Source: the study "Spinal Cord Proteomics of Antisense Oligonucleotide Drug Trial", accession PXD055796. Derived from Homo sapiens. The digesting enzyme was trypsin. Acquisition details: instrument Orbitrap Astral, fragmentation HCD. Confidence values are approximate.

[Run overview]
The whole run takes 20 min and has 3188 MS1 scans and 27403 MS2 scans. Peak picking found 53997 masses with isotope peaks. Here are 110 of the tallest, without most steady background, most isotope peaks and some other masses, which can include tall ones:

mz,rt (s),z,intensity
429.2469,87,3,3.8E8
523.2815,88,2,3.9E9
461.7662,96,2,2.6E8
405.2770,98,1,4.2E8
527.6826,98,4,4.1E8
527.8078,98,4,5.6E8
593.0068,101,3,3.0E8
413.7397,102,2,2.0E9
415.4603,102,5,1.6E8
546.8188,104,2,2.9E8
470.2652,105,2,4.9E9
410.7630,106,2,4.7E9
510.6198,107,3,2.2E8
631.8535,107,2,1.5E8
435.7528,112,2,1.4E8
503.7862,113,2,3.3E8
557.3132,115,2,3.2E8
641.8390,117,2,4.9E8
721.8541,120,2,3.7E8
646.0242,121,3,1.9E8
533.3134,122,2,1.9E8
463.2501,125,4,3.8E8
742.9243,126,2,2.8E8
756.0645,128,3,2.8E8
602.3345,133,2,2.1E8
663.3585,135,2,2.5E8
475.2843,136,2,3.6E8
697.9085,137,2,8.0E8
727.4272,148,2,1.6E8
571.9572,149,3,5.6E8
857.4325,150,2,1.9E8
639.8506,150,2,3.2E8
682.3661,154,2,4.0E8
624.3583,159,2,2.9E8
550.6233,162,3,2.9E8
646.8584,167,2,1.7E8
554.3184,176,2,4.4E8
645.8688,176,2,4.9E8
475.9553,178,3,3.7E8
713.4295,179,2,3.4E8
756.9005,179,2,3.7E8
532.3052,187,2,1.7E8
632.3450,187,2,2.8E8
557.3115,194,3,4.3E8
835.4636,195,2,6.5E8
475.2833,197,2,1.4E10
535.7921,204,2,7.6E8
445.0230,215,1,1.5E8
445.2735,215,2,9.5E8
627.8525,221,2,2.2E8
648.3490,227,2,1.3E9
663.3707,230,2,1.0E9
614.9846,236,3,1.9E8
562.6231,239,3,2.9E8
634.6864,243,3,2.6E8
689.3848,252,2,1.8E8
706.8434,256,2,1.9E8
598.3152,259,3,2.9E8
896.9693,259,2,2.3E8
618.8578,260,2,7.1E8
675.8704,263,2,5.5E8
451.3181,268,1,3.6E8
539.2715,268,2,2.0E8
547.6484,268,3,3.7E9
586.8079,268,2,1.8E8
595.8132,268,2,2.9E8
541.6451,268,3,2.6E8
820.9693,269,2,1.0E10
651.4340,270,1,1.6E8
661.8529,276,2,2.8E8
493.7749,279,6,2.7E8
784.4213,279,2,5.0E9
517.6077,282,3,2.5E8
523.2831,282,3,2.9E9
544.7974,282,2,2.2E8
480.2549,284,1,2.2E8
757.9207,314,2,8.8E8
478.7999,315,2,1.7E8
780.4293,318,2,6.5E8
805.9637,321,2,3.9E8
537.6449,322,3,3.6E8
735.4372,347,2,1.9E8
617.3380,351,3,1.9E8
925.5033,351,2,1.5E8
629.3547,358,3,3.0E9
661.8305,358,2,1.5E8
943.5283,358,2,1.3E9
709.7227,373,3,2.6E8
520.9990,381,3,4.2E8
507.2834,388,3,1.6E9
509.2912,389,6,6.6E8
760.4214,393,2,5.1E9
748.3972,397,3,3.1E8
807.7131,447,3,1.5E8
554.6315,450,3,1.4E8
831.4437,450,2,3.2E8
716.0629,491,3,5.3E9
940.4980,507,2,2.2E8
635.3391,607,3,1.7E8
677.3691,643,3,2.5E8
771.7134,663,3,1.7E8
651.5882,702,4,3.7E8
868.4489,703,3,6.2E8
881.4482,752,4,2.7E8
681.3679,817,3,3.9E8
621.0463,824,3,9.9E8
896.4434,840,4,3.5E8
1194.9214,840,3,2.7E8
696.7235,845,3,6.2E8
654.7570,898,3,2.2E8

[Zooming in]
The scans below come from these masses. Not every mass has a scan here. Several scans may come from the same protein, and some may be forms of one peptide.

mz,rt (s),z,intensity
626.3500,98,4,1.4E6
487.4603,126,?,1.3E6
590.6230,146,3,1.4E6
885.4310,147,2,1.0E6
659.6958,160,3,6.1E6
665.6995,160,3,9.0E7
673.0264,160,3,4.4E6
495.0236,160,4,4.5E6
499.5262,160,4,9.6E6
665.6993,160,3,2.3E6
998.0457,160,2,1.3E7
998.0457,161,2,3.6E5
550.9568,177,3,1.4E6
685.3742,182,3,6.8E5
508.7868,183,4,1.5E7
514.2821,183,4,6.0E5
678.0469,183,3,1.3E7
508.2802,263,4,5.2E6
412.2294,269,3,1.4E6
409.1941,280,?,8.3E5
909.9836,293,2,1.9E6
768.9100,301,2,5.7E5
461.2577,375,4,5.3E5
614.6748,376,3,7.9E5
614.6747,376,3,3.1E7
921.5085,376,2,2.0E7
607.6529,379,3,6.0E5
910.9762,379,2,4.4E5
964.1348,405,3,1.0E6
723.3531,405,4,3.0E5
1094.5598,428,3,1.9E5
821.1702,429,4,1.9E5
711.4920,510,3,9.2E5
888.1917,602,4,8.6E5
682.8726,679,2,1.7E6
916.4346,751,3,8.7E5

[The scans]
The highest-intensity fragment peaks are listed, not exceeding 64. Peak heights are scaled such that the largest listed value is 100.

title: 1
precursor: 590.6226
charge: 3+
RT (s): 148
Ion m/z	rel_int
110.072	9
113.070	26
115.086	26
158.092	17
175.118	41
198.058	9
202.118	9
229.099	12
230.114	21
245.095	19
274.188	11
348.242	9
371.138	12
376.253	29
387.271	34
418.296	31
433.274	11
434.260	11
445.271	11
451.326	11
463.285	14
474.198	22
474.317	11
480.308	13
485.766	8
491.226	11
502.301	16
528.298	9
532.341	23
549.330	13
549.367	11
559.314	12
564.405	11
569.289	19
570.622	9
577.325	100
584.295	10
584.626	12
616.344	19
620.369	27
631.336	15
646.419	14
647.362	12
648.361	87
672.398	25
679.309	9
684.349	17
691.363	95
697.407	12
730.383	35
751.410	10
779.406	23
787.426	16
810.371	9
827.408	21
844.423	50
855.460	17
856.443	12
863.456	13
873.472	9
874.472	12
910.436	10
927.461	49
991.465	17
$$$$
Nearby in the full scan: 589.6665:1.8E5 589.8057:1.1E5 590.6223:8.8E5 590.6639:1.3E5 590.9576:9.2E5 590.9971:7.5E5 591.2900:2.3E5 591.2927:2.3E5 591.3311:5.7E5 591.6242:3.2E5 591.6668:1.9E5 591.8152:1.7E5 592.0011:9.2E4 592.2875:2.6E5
Potential peptides:
  [+304.2071]-ASNAMM[+15.9949]NNNDLVR | near certain, 99%
Marked peaks:
y1-NH3 158.092
y1 175.118
y2 274.188
b1 376.253
y3 387.271
b2-H2O 445.271
b2 463.285
y4 502.301
a3 549.330
b3-H2O 559.314
precursor-CH4SO+++ 569.289
b3 577.325
precursor-H2O+++ 584.626
y5 616.344
a4 620.369
b4-NH3 631.336
b4 648.361
y6 730.383
a5 751.410
b5 779.406
y7-NH3 827.408
y7 844.423
y8-CH4SO 927.461
y8 991.465

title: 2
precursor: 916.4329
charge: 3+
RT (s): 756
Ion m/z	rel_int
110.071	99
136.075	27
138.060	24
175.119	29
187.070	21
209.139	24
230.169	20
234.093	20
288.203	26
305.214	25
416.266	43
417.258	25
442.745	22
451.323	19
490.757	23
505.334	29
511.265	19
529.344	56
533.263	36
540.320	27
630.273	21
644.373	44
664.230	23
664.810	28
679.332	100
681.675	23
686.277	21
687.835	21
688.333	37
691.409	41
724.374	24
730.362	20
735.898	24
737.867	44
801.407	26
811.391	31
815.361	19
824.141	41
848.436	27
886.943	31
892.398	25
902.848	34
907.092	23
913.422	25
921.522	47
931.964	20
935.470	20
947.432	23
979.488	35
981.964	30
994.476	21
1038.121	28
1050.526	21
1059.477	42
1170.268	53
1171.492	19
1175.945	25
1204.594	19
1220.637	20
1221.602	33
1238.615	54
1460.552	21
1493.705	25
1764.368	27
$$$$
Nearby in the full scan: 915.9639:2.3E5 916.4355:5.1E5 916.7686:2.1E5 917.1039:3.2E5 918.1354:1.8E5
Potential peptides:
  [+304.2071]-SLWN[+0.9840]GDTGEC[+57.0215]TDNAYIDIQLR as its M+1 isotope | likely, 70%
  [+304.2071]-SLWNGDTGEC[+57.0215]TDN[+0.9840]AYIDIQLR as its M+1 isotope | long shot, 10%
Marked peaks for the leading candidate:
imm(Y) 136.075
y1 175.119
y2 288.203
tag ion 305.214
y3 416.266
b2 505.334
y4 529.344
y5 644.373
b3 691.409
y10 1220.637

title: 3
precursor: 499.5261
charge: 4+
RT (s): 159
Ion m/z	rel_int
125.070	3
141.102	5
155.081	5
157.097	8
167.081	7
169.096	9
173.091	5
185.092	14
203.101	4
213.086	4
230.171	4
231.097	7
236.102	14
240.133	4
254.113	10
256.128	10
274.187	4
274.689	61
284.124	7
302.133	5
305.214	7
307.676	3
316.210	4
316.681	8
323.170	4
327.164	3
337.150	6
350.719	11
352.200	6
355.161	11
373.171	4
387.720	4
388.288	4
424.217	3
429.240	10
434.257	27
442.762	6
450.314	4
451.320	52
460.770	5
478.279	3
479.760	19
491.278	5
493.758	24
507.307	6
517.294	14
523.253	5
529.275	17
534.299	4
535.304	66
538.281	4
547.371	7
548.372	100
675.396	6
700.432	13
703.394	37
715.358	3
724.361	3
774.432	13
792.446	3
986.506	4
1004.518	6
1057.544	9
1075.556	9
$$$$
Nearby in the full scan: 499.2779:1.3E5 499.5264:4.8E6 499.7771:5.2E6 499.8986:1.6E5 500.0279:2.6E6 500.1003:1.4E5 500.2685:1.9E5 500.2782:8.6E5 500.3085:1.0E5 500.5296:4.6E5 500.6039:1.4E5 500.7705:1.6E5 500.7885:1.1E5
Potential peptides:
  [+304.2071]-ETPAATEAPSSTPK[+304.2071] | near certain, 99%
Marked peaks:
int(PA-CO) 141.102
int(AT-H2O) 155.081
int(PS-CO) 157.097
int(PS-H2O) 167.081
int(PA) 169.096
int(AT) 173.091
int(PS) 185.092
int(TE-CO) 203.101
int(TE-H2O) 213.086
int(TE) 231.097
int(PAA) 240.133
int(APS) 256.128
y2++ 274.689
int(ATE-H2O) 284.124
int(ATE) 302.133
tag ion 305.214
y3-H2O++ 316.210
int(AATE) 373.171
b1 434.257
y1 451.320
y6++ 460.770
a2 507.307
b2-H2O 517.294
b2 535.304
y2 548.372
a4 675.396
b4 703.394
b5 774.432
b7-H2O 986.506
b7 1004.518
b8-H2O 1057.544
b8 1075.556

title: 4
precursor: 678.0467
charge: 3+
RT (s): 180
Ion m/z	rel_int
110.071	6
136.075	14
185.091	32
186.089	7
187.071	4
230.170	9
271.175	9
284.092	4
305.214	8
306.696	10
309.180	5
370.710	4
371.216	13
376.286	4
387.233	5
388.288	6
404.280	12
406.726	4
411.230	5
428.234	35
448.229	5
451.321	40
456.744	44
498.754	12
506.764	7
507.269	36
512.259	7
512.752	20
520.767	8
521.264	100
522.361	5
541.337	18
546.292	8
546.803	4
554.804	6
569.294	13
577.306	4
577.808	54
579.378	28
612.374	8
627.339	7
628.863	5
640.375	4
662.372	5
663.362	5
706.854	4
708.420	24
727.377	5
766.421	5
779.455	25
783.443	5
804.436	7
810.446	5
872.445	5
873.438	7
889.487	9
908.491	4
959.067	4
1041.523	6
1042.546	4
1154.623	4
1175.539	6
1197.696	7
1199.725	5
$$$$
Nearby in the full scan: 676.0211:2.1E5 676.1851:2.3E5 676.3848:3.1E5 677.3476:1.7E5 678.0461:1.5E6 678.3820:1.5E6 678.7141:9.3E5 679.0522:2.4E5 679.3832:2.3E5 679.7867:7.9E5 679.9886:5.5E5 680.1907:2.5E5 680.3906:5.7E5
Potential peptides:
  [+304.2071]-VHAENGELVAEGAK[+304.2071] | near certain, 99%
Marked peaks:
imm(H) 110.071
int(GE) 187.071
b2++ 271.175
tag ion 305.214
b3++ 306.696
b4++ 371.216
a1 376.286
b1 404.280
b5++ 428.234
b6-NH3++ 448.229
y1 451.321
b6++ 456.744
b7-H2O++ 512.259
b7-NH3++ 512.752
b7++ 521.264
y2 522.361
b2 541.337
b8-NH3++ 569.294
b8++ 577.808
y3 579.378
b3 612.374
b9++ 627.339
y4 708.420
b11++ 727.377
y5 779.455
b7 1041.523
b8 1154.623

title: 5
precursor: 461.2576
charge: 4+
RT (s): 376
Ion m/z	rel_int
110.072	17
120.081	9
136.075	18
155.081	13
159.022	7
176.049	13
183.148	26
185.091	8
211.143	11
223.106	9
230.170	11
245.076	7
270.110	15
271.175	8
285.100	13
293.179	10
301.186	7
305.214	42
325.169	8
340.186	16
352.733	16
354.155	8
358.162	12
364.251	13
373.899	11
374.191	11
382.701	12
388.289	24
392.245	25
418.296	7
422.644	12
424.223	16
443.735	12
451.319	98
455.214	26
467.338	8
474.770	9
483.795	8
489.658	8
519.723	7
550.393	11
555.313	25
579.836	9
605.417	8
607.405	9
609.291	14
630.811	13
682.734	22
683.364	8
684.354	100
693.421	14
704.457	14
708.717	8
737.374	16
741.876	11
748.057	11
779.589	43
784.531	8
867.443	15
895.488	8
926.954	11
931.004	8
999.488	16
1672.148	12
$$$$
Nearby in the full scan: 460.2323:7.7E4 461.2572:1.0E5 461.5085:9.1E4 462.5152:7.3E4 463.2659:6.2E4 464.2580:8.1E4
Potential peptides:
  [+304.2071]-SYEPLEDPGVK[+304.2071] | near certain, 99%
Marked peaks:
imm(Y) 136.075
int(DPG) 270.110
tag ion 305.214
int(EPL) 340.186
y4++ 352.733
int(LED) 358.162
a1 364.251
b1 392.245
y1 451.319
int(PLED) 455.214
y6++ 474.770
y2 550.393
b2 555.313
y8++ 579.836
y3 607.405
int(PLEDPG) 609.291
b3 684.354
y4 704.457

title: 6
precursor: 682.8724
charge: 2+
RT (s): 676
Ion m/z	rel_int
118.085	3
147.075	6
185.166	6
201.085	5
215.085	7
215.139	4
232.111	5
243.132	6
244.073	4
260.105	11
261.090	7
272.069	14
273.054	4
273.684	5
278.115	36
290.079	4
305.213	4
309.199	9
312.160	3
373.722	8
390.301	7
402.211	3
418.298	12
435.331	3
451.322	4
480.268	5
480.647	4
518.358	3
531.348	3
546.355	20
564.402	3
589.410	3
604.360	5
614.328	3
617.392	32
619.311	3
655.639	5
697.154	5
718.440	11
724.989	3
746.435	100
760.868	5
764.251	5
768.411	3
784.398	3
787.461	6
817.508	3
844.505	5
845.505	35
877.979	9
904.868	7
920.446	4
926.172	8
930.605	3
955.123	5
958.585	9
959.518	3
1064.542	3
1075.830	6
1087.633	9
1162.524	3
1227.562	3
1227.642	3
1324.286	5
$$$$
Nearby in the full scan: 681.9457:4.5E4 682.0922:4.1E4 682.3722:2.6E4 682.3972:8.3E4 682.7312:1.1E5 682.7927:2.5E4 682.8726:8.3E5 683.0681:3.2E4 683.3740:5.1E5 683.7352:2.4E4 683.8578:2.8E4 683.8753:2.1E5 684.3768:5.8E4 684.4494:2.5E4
Potential peptides:
  [+304.2071]-LQAEVLEC[+57.0215]V | near certain, 99%
Marked peaks:
y1 118.085
int(AE) 201.085
int(LE-CO) 215.139
int(LE) 243.132
y2-H2O 260.105
int(EC[+57.0215]-H2O) 272.069
y2 278.115
int(EC[+57.0215]) 290.079
tag ion 305.213
a1 390.301
b1 418.298
a2 518.358
b2 546.355
b3 617.392
y5 619.311
a4 718.440
b4 746.435
a5 817.508
b5 845.505
b6 958.585
b7 1087.633

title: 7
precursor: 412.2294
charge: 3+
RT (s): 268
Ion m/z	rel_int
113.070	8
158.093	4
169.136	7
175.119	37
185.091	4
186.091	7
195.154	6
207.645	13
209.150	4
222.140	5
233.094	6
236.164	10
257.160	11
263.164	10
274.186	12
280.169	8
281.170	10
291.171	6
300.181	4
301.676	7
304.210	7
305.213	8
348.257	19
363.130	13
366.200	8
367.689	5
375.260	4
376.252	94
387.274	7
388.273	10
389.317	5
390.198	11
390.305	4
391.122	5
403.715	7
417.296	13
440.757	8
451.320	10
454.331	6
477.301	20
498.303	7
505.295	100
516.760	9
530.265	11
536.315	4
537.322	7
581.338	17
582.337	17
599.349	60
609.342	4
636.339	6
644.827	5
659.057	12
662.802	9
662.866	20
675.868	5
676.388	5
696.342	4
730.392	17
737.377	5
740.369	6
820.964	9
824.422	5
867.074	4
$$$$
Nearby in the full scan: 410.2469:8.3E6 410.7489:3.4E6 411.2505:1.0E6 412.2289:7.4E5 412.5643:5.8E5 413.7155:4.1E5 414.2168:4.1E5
Potential peptides:
  [+304.2071]-AEMET[-18.0106]LVR | likely, 65%
  [+304.2071]-AEME[-18.0106]TLVR | long shot, 25%
Positional isomers that this scan does not fully resolve.
Marked peaks for the leading candidate:
y1-NH3 158.093
y1 175.119
y2-NH3 257.160
y2 274.186
y5-H2O++ 291.171
y5++ 300.181
tag ion 305.213
a1 348.257
b1 376.252
y3 387.274
a2 477.301
b2 505.295
y5-H2O 581.338
y5 599.349
b3 636.339
y6 730.392

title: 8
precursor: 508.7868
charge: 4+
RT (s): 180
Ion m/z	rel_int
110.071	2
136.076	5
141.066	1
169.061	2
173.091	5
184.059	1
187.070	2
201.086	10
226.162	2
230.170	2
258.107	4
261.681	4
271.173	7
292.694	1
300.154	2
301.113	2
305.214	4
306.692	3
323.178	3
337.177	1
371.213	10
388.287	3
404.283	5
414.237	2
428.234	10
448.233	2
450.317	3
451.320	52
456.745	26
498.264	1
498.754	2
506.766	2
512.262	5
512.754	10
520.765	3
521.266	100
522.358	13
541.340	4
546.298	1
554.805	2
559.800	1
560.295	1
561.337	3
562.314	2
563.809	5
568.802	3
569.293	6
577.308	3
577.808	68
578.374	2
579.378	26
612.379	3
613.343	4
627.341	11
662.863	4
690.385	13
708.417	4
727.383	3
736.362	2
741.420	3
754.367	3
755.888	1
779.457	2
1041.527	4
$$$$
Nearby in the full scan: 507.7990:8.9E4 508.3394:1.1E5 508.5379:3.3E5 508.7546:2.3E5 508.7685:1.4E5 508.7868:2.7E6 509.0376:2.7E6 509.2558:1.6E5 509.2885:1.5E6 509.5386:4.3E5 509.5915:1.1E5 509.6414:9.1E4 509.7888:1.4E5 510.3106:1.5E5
Same neutral mass as scan 4, in a different charge state and at about the same time. The peaks in common include that scan's b8++, b9++, b11++, y1, y2, y3, y4 and y5.
Potential peptides:
  [+304.2071]-VHAENGELVAEGAK[+304.2071] | near certain, 99%
Marked peaks:
imm(H) 110.071
int(GE-H2O) 169.061
int(AE-CO) 173.091
int(GE) 187.070
int(AE) 201.086
y1++ 226.162
int(AEG) 258.107
y2++ 261.681
b2++ 271.173
int(GEL) 300.154
int(ENG) 301.113
tag ion 305.214
b3++ 306.692
b4++ 371.213
b1 404.283
b5++ 428.234
b6-NH3++ 448.233
y1 451.320
b6++ 456.745
b7-H2O++ 512.262
b7-NH3++ 512.754
b7++ 521.266
y2 522.358
b2 541.340
b8-H2O++ 568.802
b8-NH3++ 569.293
b8++ 577.808
y3 579.378
b3 612.379
b9++ 627.341
b10++ 662.863
y4 708.417
b11++ 727.383
b4 741.420
b12++ 755.888
y5 779.457
b7 1041.527

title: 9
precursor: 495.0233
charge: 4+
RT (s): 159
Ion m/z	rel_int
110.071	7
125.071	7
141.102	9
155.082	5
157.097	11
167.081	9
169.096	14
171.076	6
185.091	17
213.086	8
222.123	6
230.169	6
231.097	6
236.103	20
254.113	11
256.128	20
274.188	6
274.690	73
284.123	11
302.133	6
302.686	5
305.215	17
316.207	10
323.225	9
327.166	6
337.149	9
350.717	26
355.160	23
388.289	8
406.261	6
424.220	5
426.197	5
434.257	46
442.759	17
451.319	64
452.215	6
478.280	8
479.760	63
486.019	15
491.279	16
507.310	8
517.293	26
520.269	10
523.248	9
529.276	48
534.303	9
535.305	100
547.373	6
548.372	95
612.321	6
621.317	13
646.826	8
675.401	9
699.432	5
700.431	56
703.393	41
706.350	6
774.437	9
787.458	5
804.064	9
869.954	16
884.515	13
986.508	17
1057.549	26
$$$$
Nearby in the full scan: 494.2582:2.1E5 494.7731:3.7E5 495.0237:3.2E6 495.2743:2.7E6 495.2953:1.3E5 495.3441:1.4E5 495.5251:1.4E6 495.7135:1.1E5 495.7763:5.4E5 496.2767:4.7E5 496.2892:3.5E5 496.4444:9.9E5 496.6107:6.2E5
Potential peptides:
  [+304.2071]-ETPAATEAPSST[-18.0106]PK[+304.2071] | toss-up, 45%
  [+304.2071]-ETPAAT[-18.0106]EAPSSTPK[+304.2071] | long shot, 15%
  [+304.2071]-ETPAATEAPSS[-18.0106]TPK[+304.2071] | long shot, 10%
  [+304.2071]-ETPAATEAPS[-18.0106]STPK[+304.2071] | long shot, 10%
Positional isomers that this scan does not fully resolve.
Marked peaks for the leading candidate:
int(PA-CO) 141.102
int(PS-CO) 157.097
int(PS-H2O) 167.081
int(PA) 169.096
int(ST[-18.0106]) 171.076
int(PS) 185.091
int(TE-H2O) 213.086
int(TE) 231.097
int(APS) 256.128
y2++ 274.690
int(ATE-H2O) 284.123
int(ATE) 302.133
tag ion 305.215
y3++ 316.207
y4-H2O++ 350.717
int(PSST[-18.0106]) 355.160
a1 406.261
b1 434.257
y6-H2O++ 442.759
y1 451.319
int(PSST[-18.0106]P) 452.215
y7-H2O++ 478.280
a2 507.310
b2-H2O 517.293
b2 535.305
y2 548.372
a4 675.401
y4-H2O 700.431
b4 703.393
b5 774.437
y5-H2O 787.458
y6-H2O 884.515
b7-H2O 986.508
b8-H2O 1057.549

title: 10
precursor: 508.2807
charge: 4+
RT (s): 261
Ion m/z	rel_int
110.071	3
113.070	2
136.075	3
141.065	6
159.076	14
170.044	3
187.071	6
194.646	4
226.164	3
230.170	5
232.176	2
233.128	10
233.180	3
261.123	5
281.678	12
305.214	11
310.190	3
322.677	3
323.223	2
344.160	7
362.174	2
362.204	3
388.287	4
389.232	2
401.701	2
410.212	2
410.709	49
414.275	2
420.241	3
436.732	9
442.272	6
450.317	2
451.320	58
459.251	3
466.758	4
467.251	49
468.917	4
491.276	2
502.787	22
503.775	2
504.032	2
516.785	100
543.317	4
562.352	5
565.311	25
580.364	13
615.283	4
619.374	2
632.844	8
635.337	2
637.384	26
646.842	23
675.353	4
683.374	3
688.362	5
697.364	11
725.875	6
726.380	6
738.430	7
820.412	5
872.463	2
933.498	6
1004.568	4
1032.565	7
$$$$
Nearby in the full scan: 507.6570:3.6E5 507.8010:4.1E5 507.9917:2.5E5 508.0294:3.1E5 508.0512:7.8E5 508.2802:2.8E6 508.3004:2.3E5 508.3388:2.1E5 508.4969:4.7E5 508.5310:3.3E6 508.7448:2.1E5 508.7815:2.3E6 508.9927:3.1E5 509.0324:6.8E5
Potential peptides:
  [+304.2071]-DREDLVPYTGEK[+304.2071] | near certain, 99%
Marked peaks:
imm(Y) 136.075
int(TG-H2O) 141.065
int(TG) 159.076
int(GE) 187.071
y1++ 226.164
int(PY-CO) 233.128
int(PY) 261.123
y2-H2O++ 281.678
tag ion 305.214
y3-H2O++ 310.190
int(PYT-H2O) 344.160
int(PYT) 362.174
b4-H2O++ 401.701
b4++ 410.709
b1 420.241
y1 451.320
b5++ 467.251
precursor-H2O++++ 503.775
b6++ 516.785
y2-H2O 562.352
b7++ 565.311
y2 580.364
y3-H2O 619.374
y3 637.384
b8++ 646.842
b3-NH3 688.362
b9++ 697.364
b10++ 725.875
b10++ 13C 726.380
y4 738.430
b4 820.412
b5 933.498
a6 1004.568
b6 1032.565

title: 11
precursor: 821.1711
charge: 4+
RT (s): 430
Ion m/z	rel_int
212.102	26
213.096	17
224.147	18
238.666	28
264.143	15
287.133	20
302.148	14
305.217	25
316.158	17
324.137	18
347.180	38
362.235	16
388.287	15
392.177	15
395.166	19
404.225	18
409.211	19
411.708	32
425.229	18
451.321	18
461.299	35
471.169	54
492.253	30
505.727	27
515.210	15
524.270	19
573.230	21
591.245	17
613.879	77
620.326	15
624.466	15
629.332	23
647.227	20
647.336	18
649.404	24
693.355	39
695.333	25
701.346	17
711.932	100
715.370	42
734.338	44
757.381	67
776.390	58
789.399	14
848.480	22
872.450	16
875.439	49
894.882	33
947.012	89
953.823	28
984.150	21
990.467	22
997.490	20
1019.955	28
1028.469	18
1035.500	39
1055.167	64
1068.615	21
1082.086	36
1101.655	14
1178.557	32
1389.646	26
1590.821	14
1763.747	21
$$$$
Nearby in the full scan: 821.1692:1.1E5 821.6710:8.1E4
Potential peptides:
  [+304.2071]-PTQYK[+304.2071]PVPDEEPNSTDVEETLER | very likely, 90%
Marked peaks:
y2-NH3 287.133
int(PDEE) 471.169
int(PNSTD) 515.210
b5++ 613.879
y5-H2O 629.332
y5 647.336
y12++ 695.333
b7++ 711.932
y6 776.390
y7 875.439
b11++ 947.012
y8 990.467
y18-NH3++ 1019.955
y18++ 1028.469
y10 1178.557
y12 1389.646

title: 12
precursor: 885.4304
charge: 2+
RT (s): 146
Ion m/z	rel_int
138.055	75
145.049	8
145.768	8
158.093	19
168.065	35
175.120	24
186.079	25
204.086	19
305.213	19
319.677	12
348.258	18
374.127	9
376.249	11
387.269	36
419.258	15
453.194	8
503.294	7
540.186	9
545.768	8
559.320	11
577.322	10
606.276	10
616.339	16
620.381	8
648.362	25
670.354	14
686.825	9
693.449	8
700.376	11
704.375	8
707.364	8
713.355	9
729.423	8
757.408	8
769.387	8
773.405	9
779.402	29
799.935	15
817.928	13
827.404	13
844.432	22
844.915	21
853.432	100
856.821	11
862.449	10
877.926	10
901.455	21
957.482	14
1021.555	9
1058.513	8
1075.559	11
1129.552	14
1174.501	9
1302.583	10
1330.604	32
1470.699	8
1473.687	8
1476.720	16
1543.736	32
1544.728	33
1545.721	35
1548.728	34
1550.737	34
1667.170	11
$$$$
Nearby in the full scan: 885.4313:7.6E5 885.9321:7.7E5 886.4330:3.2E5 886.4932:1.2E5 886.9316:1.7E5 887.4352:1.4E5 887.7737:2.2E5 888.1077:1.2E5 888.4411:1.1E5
The same neutral mass as scan 1, in a different charge state and at about the same time. The peaks in common include that scan's b1, b3, b4, b5, y1, y3, y5 and y7.
Potential peptides:
  [+304.2071]-ASNAMM[+15.9949]NNNDLVR | very likely, 95%
Marked peaks:
y1-NH3 158.093
y1 175.120
tag ion 305.213
a1 348.258
b1 376.249
y3 387.269
b3-H2O 559.320
b3 577.322
y5 616.339
b4 648.362
y6-NH3 713.355
b5 779.402
y7-NH3 827.404
y7 844.432
precursor-CH4SO++ 853.432
y12-CH4SO 1330.604

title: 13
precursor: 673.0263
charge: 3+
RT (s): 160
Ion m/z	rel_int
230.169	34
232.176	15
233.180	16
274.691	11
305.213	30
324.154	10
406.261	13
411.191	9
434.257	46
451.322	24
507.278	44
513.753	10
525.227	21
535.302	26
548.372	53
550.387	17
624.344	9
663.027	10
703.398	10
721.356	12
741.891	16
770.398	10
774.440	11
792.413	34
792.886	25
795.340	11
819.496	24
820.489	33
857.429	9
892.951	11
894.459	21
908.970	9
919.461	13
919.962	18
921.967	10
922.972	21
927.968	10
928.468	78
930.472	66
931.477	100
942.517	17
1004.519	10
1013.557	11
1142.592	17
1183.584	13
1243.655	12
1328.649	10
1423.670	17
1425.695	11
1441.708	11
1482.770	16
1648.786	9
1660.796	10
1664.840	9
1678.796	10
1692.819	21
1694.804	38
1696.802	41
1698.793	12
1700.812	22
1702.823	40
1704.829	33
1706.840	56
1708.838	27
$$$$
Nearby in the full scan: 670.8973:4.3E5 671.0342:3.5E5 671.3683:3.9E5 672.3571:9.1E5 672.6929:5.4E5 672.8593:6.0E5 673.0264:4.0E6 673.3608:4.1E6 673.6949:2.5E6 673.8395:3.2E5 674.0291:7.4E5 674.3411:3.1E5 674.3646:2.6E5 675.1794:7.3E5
Potential peptides: no peptide assigned

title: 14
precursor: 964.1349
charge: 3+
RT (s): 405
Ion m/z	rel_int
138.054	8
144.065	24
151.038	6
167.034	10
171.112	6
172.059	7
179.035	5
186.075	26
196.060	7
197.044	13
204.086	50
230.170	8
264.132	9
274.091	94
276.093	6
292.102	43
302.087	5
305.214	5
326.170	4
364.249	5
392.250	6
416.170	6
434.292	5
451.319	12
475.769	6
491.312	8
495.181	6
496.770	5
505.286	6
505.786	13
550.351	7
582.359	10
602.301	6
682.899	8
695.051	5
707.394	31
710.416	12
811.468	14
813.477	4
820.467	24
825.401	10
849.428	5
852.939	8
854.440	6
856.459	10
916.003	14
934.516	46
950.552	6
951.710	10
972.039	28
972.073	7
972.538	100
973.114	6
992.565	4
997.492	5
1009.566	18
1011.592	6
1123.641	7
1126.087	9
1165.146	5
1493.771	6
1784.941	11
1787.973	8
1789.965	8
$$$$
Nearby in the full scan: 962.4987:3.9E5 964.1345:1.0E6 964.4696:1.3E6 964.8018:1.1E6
Potential peptides:
  [+304.2071]-SVSEINPTTQMK[+304.2071] and O-linked sugar of composition HexNAc1Hex1NeuAc2 (+947.323 Da), position not fixed by the fragments | very likely, 90%
Marked peaks:
ox HexNAc fragment 138.054
ox HexNAc fragment 144.065
ox HexNAc-H2O 186.075
ox HexNAc 204.086
ox NeuAc-H2O 274.091
ox NeuAc 292.102
tag ion 305.214
a1 364.249
b1 392.250
y1-NH3 434.292
y1 451.319
b2 491.312
y6-NH3++ 496.770
y6++ 505.286
a3 550.351
y2 582.359
b4 707.394
y3 710.416
y4 811.468
b5 820.467
b6 934.516
Y0++ 972.039
y6 1009.566

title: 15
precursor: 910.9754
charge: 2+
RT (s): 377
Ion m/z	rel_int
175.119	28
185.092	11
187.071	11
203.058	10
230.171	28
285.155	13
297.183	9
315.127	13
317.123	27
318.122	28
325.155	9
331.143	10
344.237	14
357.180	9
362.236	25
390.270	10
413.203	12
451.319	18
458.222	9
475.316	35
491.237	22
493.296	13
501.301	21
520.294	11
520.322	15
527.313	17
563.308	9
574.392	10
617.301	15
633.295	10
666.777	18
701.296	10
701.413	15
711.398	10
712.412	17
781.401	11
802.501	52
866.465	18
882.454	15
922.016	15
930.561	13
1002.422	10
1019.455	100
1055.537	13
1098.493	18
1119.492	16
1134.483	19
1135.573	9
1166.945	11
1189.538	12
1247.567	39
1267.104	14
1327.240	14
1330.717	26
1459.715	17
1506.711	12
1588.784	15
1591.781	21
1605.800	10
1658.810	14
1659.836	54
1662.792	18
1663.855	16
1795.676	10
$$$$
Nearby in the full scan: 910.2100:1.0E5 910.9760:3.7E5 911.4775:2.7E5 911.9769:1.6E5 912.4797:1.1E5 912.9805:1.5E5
Potential peptides:
  [+304.2071]-GLVLDQAEAEGVC[+57.0215]R | near certain, 99%
Marked peaks:
y1 175.119
int(DQA) 315.127
y2-NH3 318.122
b1 362.236
b2 475.316
y4 491.237
b3 574.392
b5 802.501
b6 930.561
y9-NH3 1002.422
y9 1019.455
y10 1134.483
y11 1247.567
b10 1330.717
y13 1459.715

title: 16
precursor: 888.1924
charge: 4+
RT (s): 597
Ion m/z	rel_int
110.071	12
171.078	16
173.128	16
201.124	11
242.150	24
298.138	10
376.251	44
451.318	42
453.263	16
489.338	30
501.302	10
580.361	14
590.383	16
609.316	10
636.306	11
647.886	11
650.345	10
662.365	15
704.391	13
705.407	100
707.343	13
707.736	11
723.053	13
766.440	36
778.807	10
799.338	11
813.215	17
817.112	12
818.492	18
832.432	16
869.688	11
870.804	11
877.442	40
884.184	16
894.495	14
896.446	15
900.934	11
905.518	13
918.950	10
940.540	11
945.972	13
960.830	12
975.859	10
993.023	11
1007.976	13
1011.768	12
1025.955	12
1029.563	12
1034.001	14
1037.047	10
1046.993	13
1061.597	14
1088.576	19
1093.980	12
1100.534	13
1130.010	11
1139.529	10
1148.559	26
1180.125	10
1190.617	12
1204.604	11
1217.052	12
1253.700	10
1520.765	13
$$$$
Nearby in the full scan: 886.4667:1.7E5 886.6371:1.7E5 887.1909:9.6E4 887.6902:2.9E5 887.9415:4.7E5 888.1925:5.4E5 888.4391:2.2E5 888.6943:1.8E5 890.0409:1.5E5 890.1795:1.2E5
Potential peptides:
  [+304.2071]-AITDLSLQ[+0.9840]ETSADEM[+15.9949]TFREGHQWEK[+304.2071] as its M+2 isotope | likely, 80%
  [+304.2071]-AITDLSLQETSADEM[+15.9949]TFREGHQWEK[+304.2071] as its M+3 isotope | long shot, 10%
A deamidated peptide is hard to tell from a heavier isotope of the unmodified one.
Marked peaks for the leading candidate:
imm(H) 110.071
b1 376.251
y1 451.318
b2 489.338
y2 580.361
b3 590.383
y7++ 609.316
b4 705.407
y3 766.440
b5 818.492
y4 894.495
b6 905.518
y6 1088.576

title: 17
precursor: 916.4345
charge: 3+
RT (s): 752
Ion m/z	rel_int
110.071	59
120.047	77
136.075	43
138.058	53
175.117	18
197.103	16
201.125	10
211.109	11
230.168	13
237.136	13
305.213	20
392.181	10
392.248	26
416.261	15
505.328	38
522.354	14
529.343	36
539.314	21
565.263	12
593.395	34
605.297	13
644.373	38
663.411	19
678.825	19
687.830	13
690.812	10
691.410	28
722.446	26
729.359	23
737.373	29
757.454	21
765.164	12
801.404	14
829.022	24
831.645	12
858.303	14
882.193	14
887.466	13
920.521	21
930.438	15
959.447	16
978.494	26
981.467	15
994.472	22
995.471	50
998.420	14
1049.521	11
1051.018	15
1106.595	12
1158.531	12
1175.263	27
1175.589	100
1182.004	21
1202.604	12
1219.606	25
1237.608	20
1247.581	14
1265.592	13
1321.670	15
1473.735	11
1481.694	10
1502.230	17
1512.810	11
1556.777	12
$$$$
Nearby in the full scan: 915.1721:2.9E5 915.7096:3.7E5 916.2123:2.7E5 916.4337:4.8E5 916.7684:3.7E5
Potential peptides:
  [+304.2071]-SLWN[+0.9840]GDTGEC[+57.0215]TDNAYIDIQLR as its M+1 isotope | very likely, 90%
Marked peaks:
imm(Y) 136.075
y1 175.117
tag ion 305.213
int(YID) 392.181
b1 392.248
y3 416.261
b2 505.328
y4 529.343
y5 644.373
a3 663.411
b3 691.410
y6 757.454
y7 920.521
b6 978.494
y10-H2O 1202.604
b9-H2O 1247.581
b9 1265.592
y11 1321.670
y12 1481.694

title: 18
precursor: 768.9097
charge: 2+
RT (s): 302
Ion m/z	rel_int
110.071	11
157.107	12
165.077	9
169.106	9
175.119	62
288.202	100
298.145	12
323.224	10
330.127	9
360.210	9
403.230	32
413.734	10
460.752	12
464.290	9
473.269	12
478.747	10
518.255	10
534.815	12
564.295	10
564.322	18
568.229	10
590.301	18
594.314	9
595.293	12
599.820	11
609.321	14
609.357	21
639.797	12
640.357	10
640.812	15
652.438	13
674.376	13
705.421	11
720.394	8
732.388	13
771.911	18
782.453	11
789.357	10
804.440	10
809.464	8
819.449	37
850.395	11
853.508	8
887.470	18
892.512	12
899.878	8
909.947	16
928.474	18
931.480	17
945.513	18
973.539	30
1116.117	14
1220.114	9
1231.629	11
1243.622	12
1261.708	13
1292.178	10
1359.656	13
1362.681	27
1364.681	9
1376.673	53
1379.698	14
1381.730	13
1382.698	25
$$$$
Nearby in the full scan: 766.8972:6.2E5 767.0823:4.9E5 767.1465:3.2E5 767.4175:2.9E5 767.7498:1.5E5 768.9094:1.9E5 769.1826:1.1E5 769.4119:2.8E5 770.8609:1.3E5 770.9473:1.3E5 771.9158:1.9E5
Potential peptides:
  [+304.2071]-SGDGVVTVDDLR | near certain, 99%
Marked peaks:
y1-H2O 157.107
y1 175.119
y2 288.202
int(VDD) 330.127
y3 403.230
y4 518.255
b3 564.295
b6 819.449
y9 973.539

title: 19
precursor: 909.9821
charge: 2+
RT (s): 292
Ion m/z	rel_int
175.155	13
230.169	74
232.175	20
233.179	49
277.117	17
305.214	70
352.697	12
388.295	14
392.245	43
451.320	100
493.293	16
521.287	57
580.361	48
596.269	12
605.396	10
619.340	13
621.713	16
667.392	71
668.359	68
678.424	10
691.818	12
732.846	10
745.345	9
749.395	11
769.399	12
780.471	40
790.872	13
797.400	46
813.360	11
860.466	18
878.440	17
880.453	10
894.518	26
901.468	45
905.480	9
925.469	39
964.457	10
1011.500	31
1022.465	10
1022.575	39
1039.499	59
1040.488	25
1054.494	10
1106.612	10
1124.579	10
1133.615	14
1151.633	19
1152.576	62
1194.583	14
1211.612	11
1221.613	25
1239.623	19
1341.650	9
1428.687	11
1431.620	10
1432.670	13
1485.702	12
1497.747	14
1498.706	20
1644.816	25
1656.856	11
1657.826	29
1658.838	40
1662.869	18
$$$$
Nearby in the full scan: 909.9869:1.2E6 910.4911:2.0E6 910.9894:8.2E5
Potential peptides:
  [+304.2071]-SEFEQNLSEK[+304.2071] | very likely, 90%
Marked peaks:
int(EF) 277.117
tag ion 305.214
b1 392.245
y1 451.320
a2 493.293
b2 521.287
y2 580.361
y3 667.392
b3 668.359
a4 769.399
y4 780.471
b4 797.400
y5 894.518
precursor-NH3++ 901.468
b5 925.469
a6 1011.500
b6-NH3 1022.465
y6 1022.575
b6 1039.499
y7-H2O 1133.615
y7 1151.633
b7 1152.576
a8 1211.612
b8-H2O 1221.613
b8 1239.623

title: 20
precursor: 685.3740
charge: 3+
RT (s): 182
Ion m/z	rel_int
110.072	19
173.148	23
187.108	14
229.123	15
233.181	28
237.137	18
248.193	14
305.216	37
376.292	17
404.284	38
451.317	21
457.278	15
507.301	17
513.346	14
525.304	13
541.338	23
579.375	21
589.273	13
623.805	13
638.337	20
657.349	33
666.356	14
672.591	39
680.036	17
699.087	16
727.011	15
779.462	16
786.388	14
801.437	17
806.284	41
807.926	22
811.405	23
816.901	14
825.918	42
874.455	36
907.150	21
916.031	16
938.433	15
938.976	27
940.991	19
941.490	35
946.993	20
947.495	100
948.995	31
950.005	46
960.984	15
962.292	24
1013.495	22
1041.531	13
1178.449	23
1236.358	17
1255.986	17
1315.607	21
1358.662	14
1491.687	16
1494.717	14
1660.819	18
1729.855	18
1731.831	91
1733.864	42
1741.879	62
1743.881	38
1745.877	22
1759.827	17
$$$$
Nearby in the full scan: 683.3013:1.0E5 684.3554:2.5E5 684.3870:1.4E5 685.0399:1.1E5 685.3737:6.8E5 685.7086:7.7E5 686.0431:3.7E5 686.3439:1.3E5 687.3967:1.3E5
Against scan 4, this peptide measures about 21.98 Da heavier. The peaks in common include scan 4's b1, b2, b7, y1 and y3. Moved by the same mass: that scan's y5 to 801.437.
Potential peptides:
  [+304.2071]-VHAENGELVAEGAK[+304.2071] with a sodium ion in place of a proton (+21.982 Da) (unlocalised) | very likely, 90%
Marked peaks:
imm(H) 110.072
tag ion 305.216
b1 404.284
y1 451.317
y7++ 507.301
a2 513.346
b2 541.338
y3 579.375
y10++ 657.349
y5 801.437
y13++ 825.918
b7 1041.531

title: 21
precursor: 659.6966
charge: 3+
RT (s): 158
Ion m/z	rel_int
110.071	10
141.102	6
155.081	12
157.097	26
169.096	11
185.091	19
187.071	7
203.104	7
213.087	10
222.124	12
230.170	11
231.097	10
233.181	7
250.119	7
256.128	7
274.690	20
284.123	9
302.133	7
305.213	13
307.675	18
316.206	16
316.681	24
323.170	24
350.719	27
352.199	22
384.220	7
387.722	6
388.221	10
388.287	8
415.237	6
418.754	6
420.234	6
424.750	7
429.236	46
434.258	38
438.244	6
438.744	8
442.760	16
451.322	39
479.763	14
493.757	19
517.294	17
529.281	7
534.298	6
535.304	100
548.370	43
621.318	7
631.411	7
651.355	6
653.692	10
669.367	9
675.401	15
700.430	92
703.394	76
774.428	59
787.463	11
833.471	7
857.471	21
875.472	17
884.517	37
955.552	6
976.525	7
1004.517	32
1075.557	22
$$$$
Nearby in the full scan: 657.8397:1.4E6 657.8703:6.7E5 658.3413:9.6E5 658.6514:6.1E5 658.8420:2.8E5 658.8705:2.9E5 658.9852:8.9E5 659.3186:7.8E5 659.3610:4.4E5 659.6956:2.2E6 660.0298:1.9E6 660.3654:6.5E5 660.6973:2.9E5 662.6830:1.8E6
Relative to scan 3, this peptide measures about 18.01 Da lighter. Recurring here: scan 3's b2, b4, b5, b7, b8, y1, y2 and y2++.
Potential peptides:
  [+304.2071]-ETPAATEAPSST[-18.0106]PK[+304.2071] | likely, 80%
  [+304.2071]-ETPAATEAPS[-18.0106]STPK[+304.2071] | long shot, 5%
Positional isomers that this scan does not fully resolve.
Marked peaks for the leading candidate:
int(PA-CO) 141.102
int(PS-CO) 157.097
int(PA) 169.096
int(PS) 185.091
int(TE-CO) 203.104
int(TE-H2O) 213.087
int(TE) 231.097
int(APS) 256.128
y2++ 274.690
int(ATE-H2O) 284.123
int(ATE) 302.133
tag ion 305.213
y3++ 316.206
y4-H2O++ 350.719
b1 434.258
y6-H2O++ 442.760
y1 451.322
b2-H2O 517.294
b2 535.304
y2 548.370
y3 631.411
precursor-H2O+++ 653.692
a4 675.401
y4-H2O 700.430
b4 703.394
b5 774.428
y5-H2O 787.463
b6-H2O 857.471
b6 875.472
y6-H2O 884.517
y7-H2O 955.552
a7 976.525
b7 1004.517
b8 1075.557

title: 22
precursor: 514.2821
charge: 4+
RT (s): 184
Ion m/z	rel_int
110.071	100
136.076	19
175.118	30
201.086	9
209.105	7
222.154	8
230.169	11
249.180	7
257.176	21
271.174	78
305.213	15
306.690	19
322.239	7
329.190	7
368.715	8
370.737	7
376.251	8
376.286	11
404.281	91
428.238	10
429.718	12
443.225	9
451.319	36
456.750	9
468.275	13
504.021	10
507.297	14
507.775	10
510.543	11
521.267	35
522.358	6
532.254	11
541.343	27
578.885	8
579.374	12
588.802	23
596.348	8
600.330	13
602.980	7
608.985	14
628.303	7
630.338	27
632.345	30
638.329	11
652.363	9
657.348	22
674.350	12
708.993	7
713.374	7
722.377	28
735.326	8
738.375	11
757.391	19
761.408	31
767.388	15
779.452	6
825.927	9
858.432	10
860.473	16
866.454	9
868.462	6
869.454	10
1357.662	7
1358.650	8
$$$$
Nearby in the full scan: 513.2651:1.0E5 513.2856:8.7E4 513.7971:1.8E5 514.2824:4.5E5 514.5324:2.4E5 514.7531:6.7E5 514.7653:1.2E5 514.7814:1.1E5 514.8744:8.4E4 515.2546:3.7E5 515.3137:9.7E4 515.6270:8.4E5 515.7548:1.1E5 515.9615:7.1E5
The same neutral mass as scan 20, at another charge and at about the same time. A modification may sit on another residue here, which would move the fragments between the two sites. The peaks in common include that scan's b1, b2, y1, y3, y10++ and y13++.
Potential peptides:
  [+304.2071]-VHAENGELVAEGAK[+304.2071] + a sodium ion in place of a proton (+21.982 Da) (site open) | very likely, 90%
Marked peaks:
imm(H) 110.071
int(AE) 201.086
int(HA) 209.105
b2++ 271.174
tag ion 305.213
b3++ 306.690
a1 376.286
b1 404.281
b5++ 428.238
y1 451.319
b6++ 456.750
y2 522.358
b7++ 532.254
b2 541.343
y3 579.374
b8++ 588.802
y9++ 600.330
b9++ 638.329
y10++ 657.348
y11-NH3++ 713.374
b11++ 738.375
y12++ 757.391
y5 779.452
y13++ 825.927

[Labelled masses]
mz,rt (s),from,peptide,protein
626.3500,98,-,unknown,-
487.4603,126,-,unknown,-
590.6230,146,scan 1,[+304.2071]-ASNAMM[+15.9949]NNNDLVR,TMOD1
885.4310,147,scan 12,[+304.2071]-ASNAMM[+15.9949]NNNDLVR,TMOD1
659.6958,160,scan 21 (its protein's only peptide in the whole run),[+304.2071]-ETPAATEAPSST[-18.0106]PK[+304.2071] (site uncertain),BASP1 (rests on one peptide)
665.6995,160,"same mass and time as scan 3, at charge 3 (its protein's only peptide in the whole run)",[+304.2071]-ETPAATEAPSSTPK[+304.2071],BASP1 (rests on one peptide)
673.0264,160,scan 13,unknown,-
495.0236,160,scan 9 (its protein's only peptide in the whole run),[+304.2071]-ETPAATEAPSST[-18.0106]PK[+304.2071] (only a guess),"BASP1, if the peptide is right (rests on one peptide)"
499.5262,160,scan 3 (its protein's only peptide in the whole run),[+304.2071]-ETPAATEAPSSTPK[+304.2071],BASP1 (rests on one peptide)
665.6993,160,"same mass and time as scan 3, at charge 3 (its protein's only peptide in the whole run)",[+304.2071]-ETPAATEAPSSTPK[+304.2071],BASP1 (rests on one peptide)
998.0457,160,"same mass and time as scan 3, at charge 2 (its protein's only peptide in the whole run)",[+304.2071]-ETPAATEAPSSTPK[+304.2071],BASP1 (rests on one peptide)
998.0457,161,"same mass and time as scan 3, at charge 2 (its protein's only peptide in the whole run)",[+304.2071]-ETPAATEAPSSTPK[+304.2071],BASP1 (rests on one peptide)
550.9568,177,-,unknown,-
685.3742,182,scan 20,"[+304.2071]-VHAENGELVAEGAK[+304.2071], carrying a sodium ion in place of a proton (+21.982 Da) at an undetermined site",DPYSL5
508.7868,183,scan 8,[+304.2071]-VHAENGELVAEGAK[+304.2071],DPYSL5
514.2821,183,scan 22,[+304.2071]-VHAENGELVAEGAK[+304.2071] with a sodium ion in place of a proton (+21.982 Da) (unlocalised),DPYSL5
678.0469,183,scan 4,[+304.2071]-VHAENGELVAEGAK[+304.2071],DPYSL5
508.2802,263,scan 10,[+304.2071]-DREDLVPYTGEK[+304.2071],TMOD1
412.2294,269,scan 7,[+304.2071]-AEMET[-18.0106]LVR (site uncertain),DPYSL5
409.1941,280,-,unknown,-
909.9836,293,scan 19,[+304.2071]-SEFEQNLSEK[+304.2071],IMMT
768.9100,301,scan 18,[+304.2071]-SGDGVVTVDDLR,CAPS
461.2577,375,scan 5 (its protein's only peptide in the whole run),[+304.2071]-SYEPLEDPGVK[+304.2071],TALDO1 (rests on one peptide)
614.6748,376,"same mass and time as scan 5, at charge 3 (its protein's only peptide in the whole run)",[+304.2071]-SYEPLEDPGVK[+304.2071],TALDO1 (rests on one peptide)
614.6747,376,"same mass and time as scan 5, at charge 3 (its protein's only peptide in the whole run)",[+304.2071]-SYEPLEDPGVK[+304.2071],TALDO1 (rests on one peptide)
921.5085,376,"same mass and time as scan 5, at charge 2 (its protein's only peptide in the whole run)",[+304.2071]-SYEPLEDPGVK[+304.2071],TALDO1 (rests on one peptide)
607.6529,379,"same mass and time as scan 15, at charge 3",[+304.2071]-GLVLDQAEAEGVC[+57.0215]R,CAPS
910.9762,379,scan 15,[+304.2071]-GLVLDQAEAEGVC[+57.0215]R,CAPS
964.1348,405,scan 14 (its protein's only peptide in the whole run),[+304.2071]-SVSEINPTTQMK[+304.2071] + O-linked sugar of composition HexNAc1Hex1NeuAc2 (+947.323 Da) (site open),KNG1 (rests on one peptide)
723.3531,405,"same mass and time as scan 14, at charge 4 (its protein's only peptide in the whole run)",[+304.2071]-SVSEINPTTQMK[+304.2071] + O-linked sugar of composition HexNAc1Hex1NeuAc2 (+947.323 Da) (site open),KNG1 (rests on one peptide)
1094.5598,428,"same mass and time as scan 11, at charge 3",[+304.2071]-PTQYK[+304.2071]PVPDEEPNSTDVEETLER,TMOD1
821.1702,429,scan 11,[+304.2071]-PTQYK[+304.2071]PVPDEEPNSTDVEETLER,TMOD1
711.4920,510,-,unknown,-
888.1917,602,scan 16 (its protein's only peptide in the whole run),[+304.2071]-AITDLSLQ[+0.9840]ETSADEM[+15.9949]TFREGHQWEK[+304.2071] as its M+2 isotope (uncertain),ERMN (rests on one peptide)
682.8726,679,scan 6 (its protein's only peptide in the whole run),[+304.2071]-LQAEVLEC[+57.0215]V,APRT (rests on one peptide)
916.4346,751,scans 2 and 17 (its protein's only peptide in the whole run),[+304.2071]-SLWN[+0.9840]GDTGEC[+57.0215]TDNAYIDIQLR as its M+1 isotope,KNG1 (rests on one peptide)

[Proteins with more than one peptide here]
- Scans 1, 10, 11 and 12: 3 peptides of Tropomodulin-1 (TMOD1, P28289). These scans cover residues 80-91, 167-189 and 328-340 of its 359 residues.
- Scans 4, 7, 8, 20 and 22: 2 peptides of Dihydropyrimidinase-related protein 5 (DPYSL5, Q9BPU6). These scans cover residues 143-150 and 190-203 of its 564 residues.
- Scans 14 and 17: 2 peptides of Kininogen-1 (KNG1, P01042). These scans cover residues 220-240 and 621-632 of its 644 residues. Scan 2 may belong here too.
- Scans 15 and 18: 2 peptides of Calcyphosin (CAPS, Q13938). These scans cover residues 140-153 and 194-205 of its 275 residues.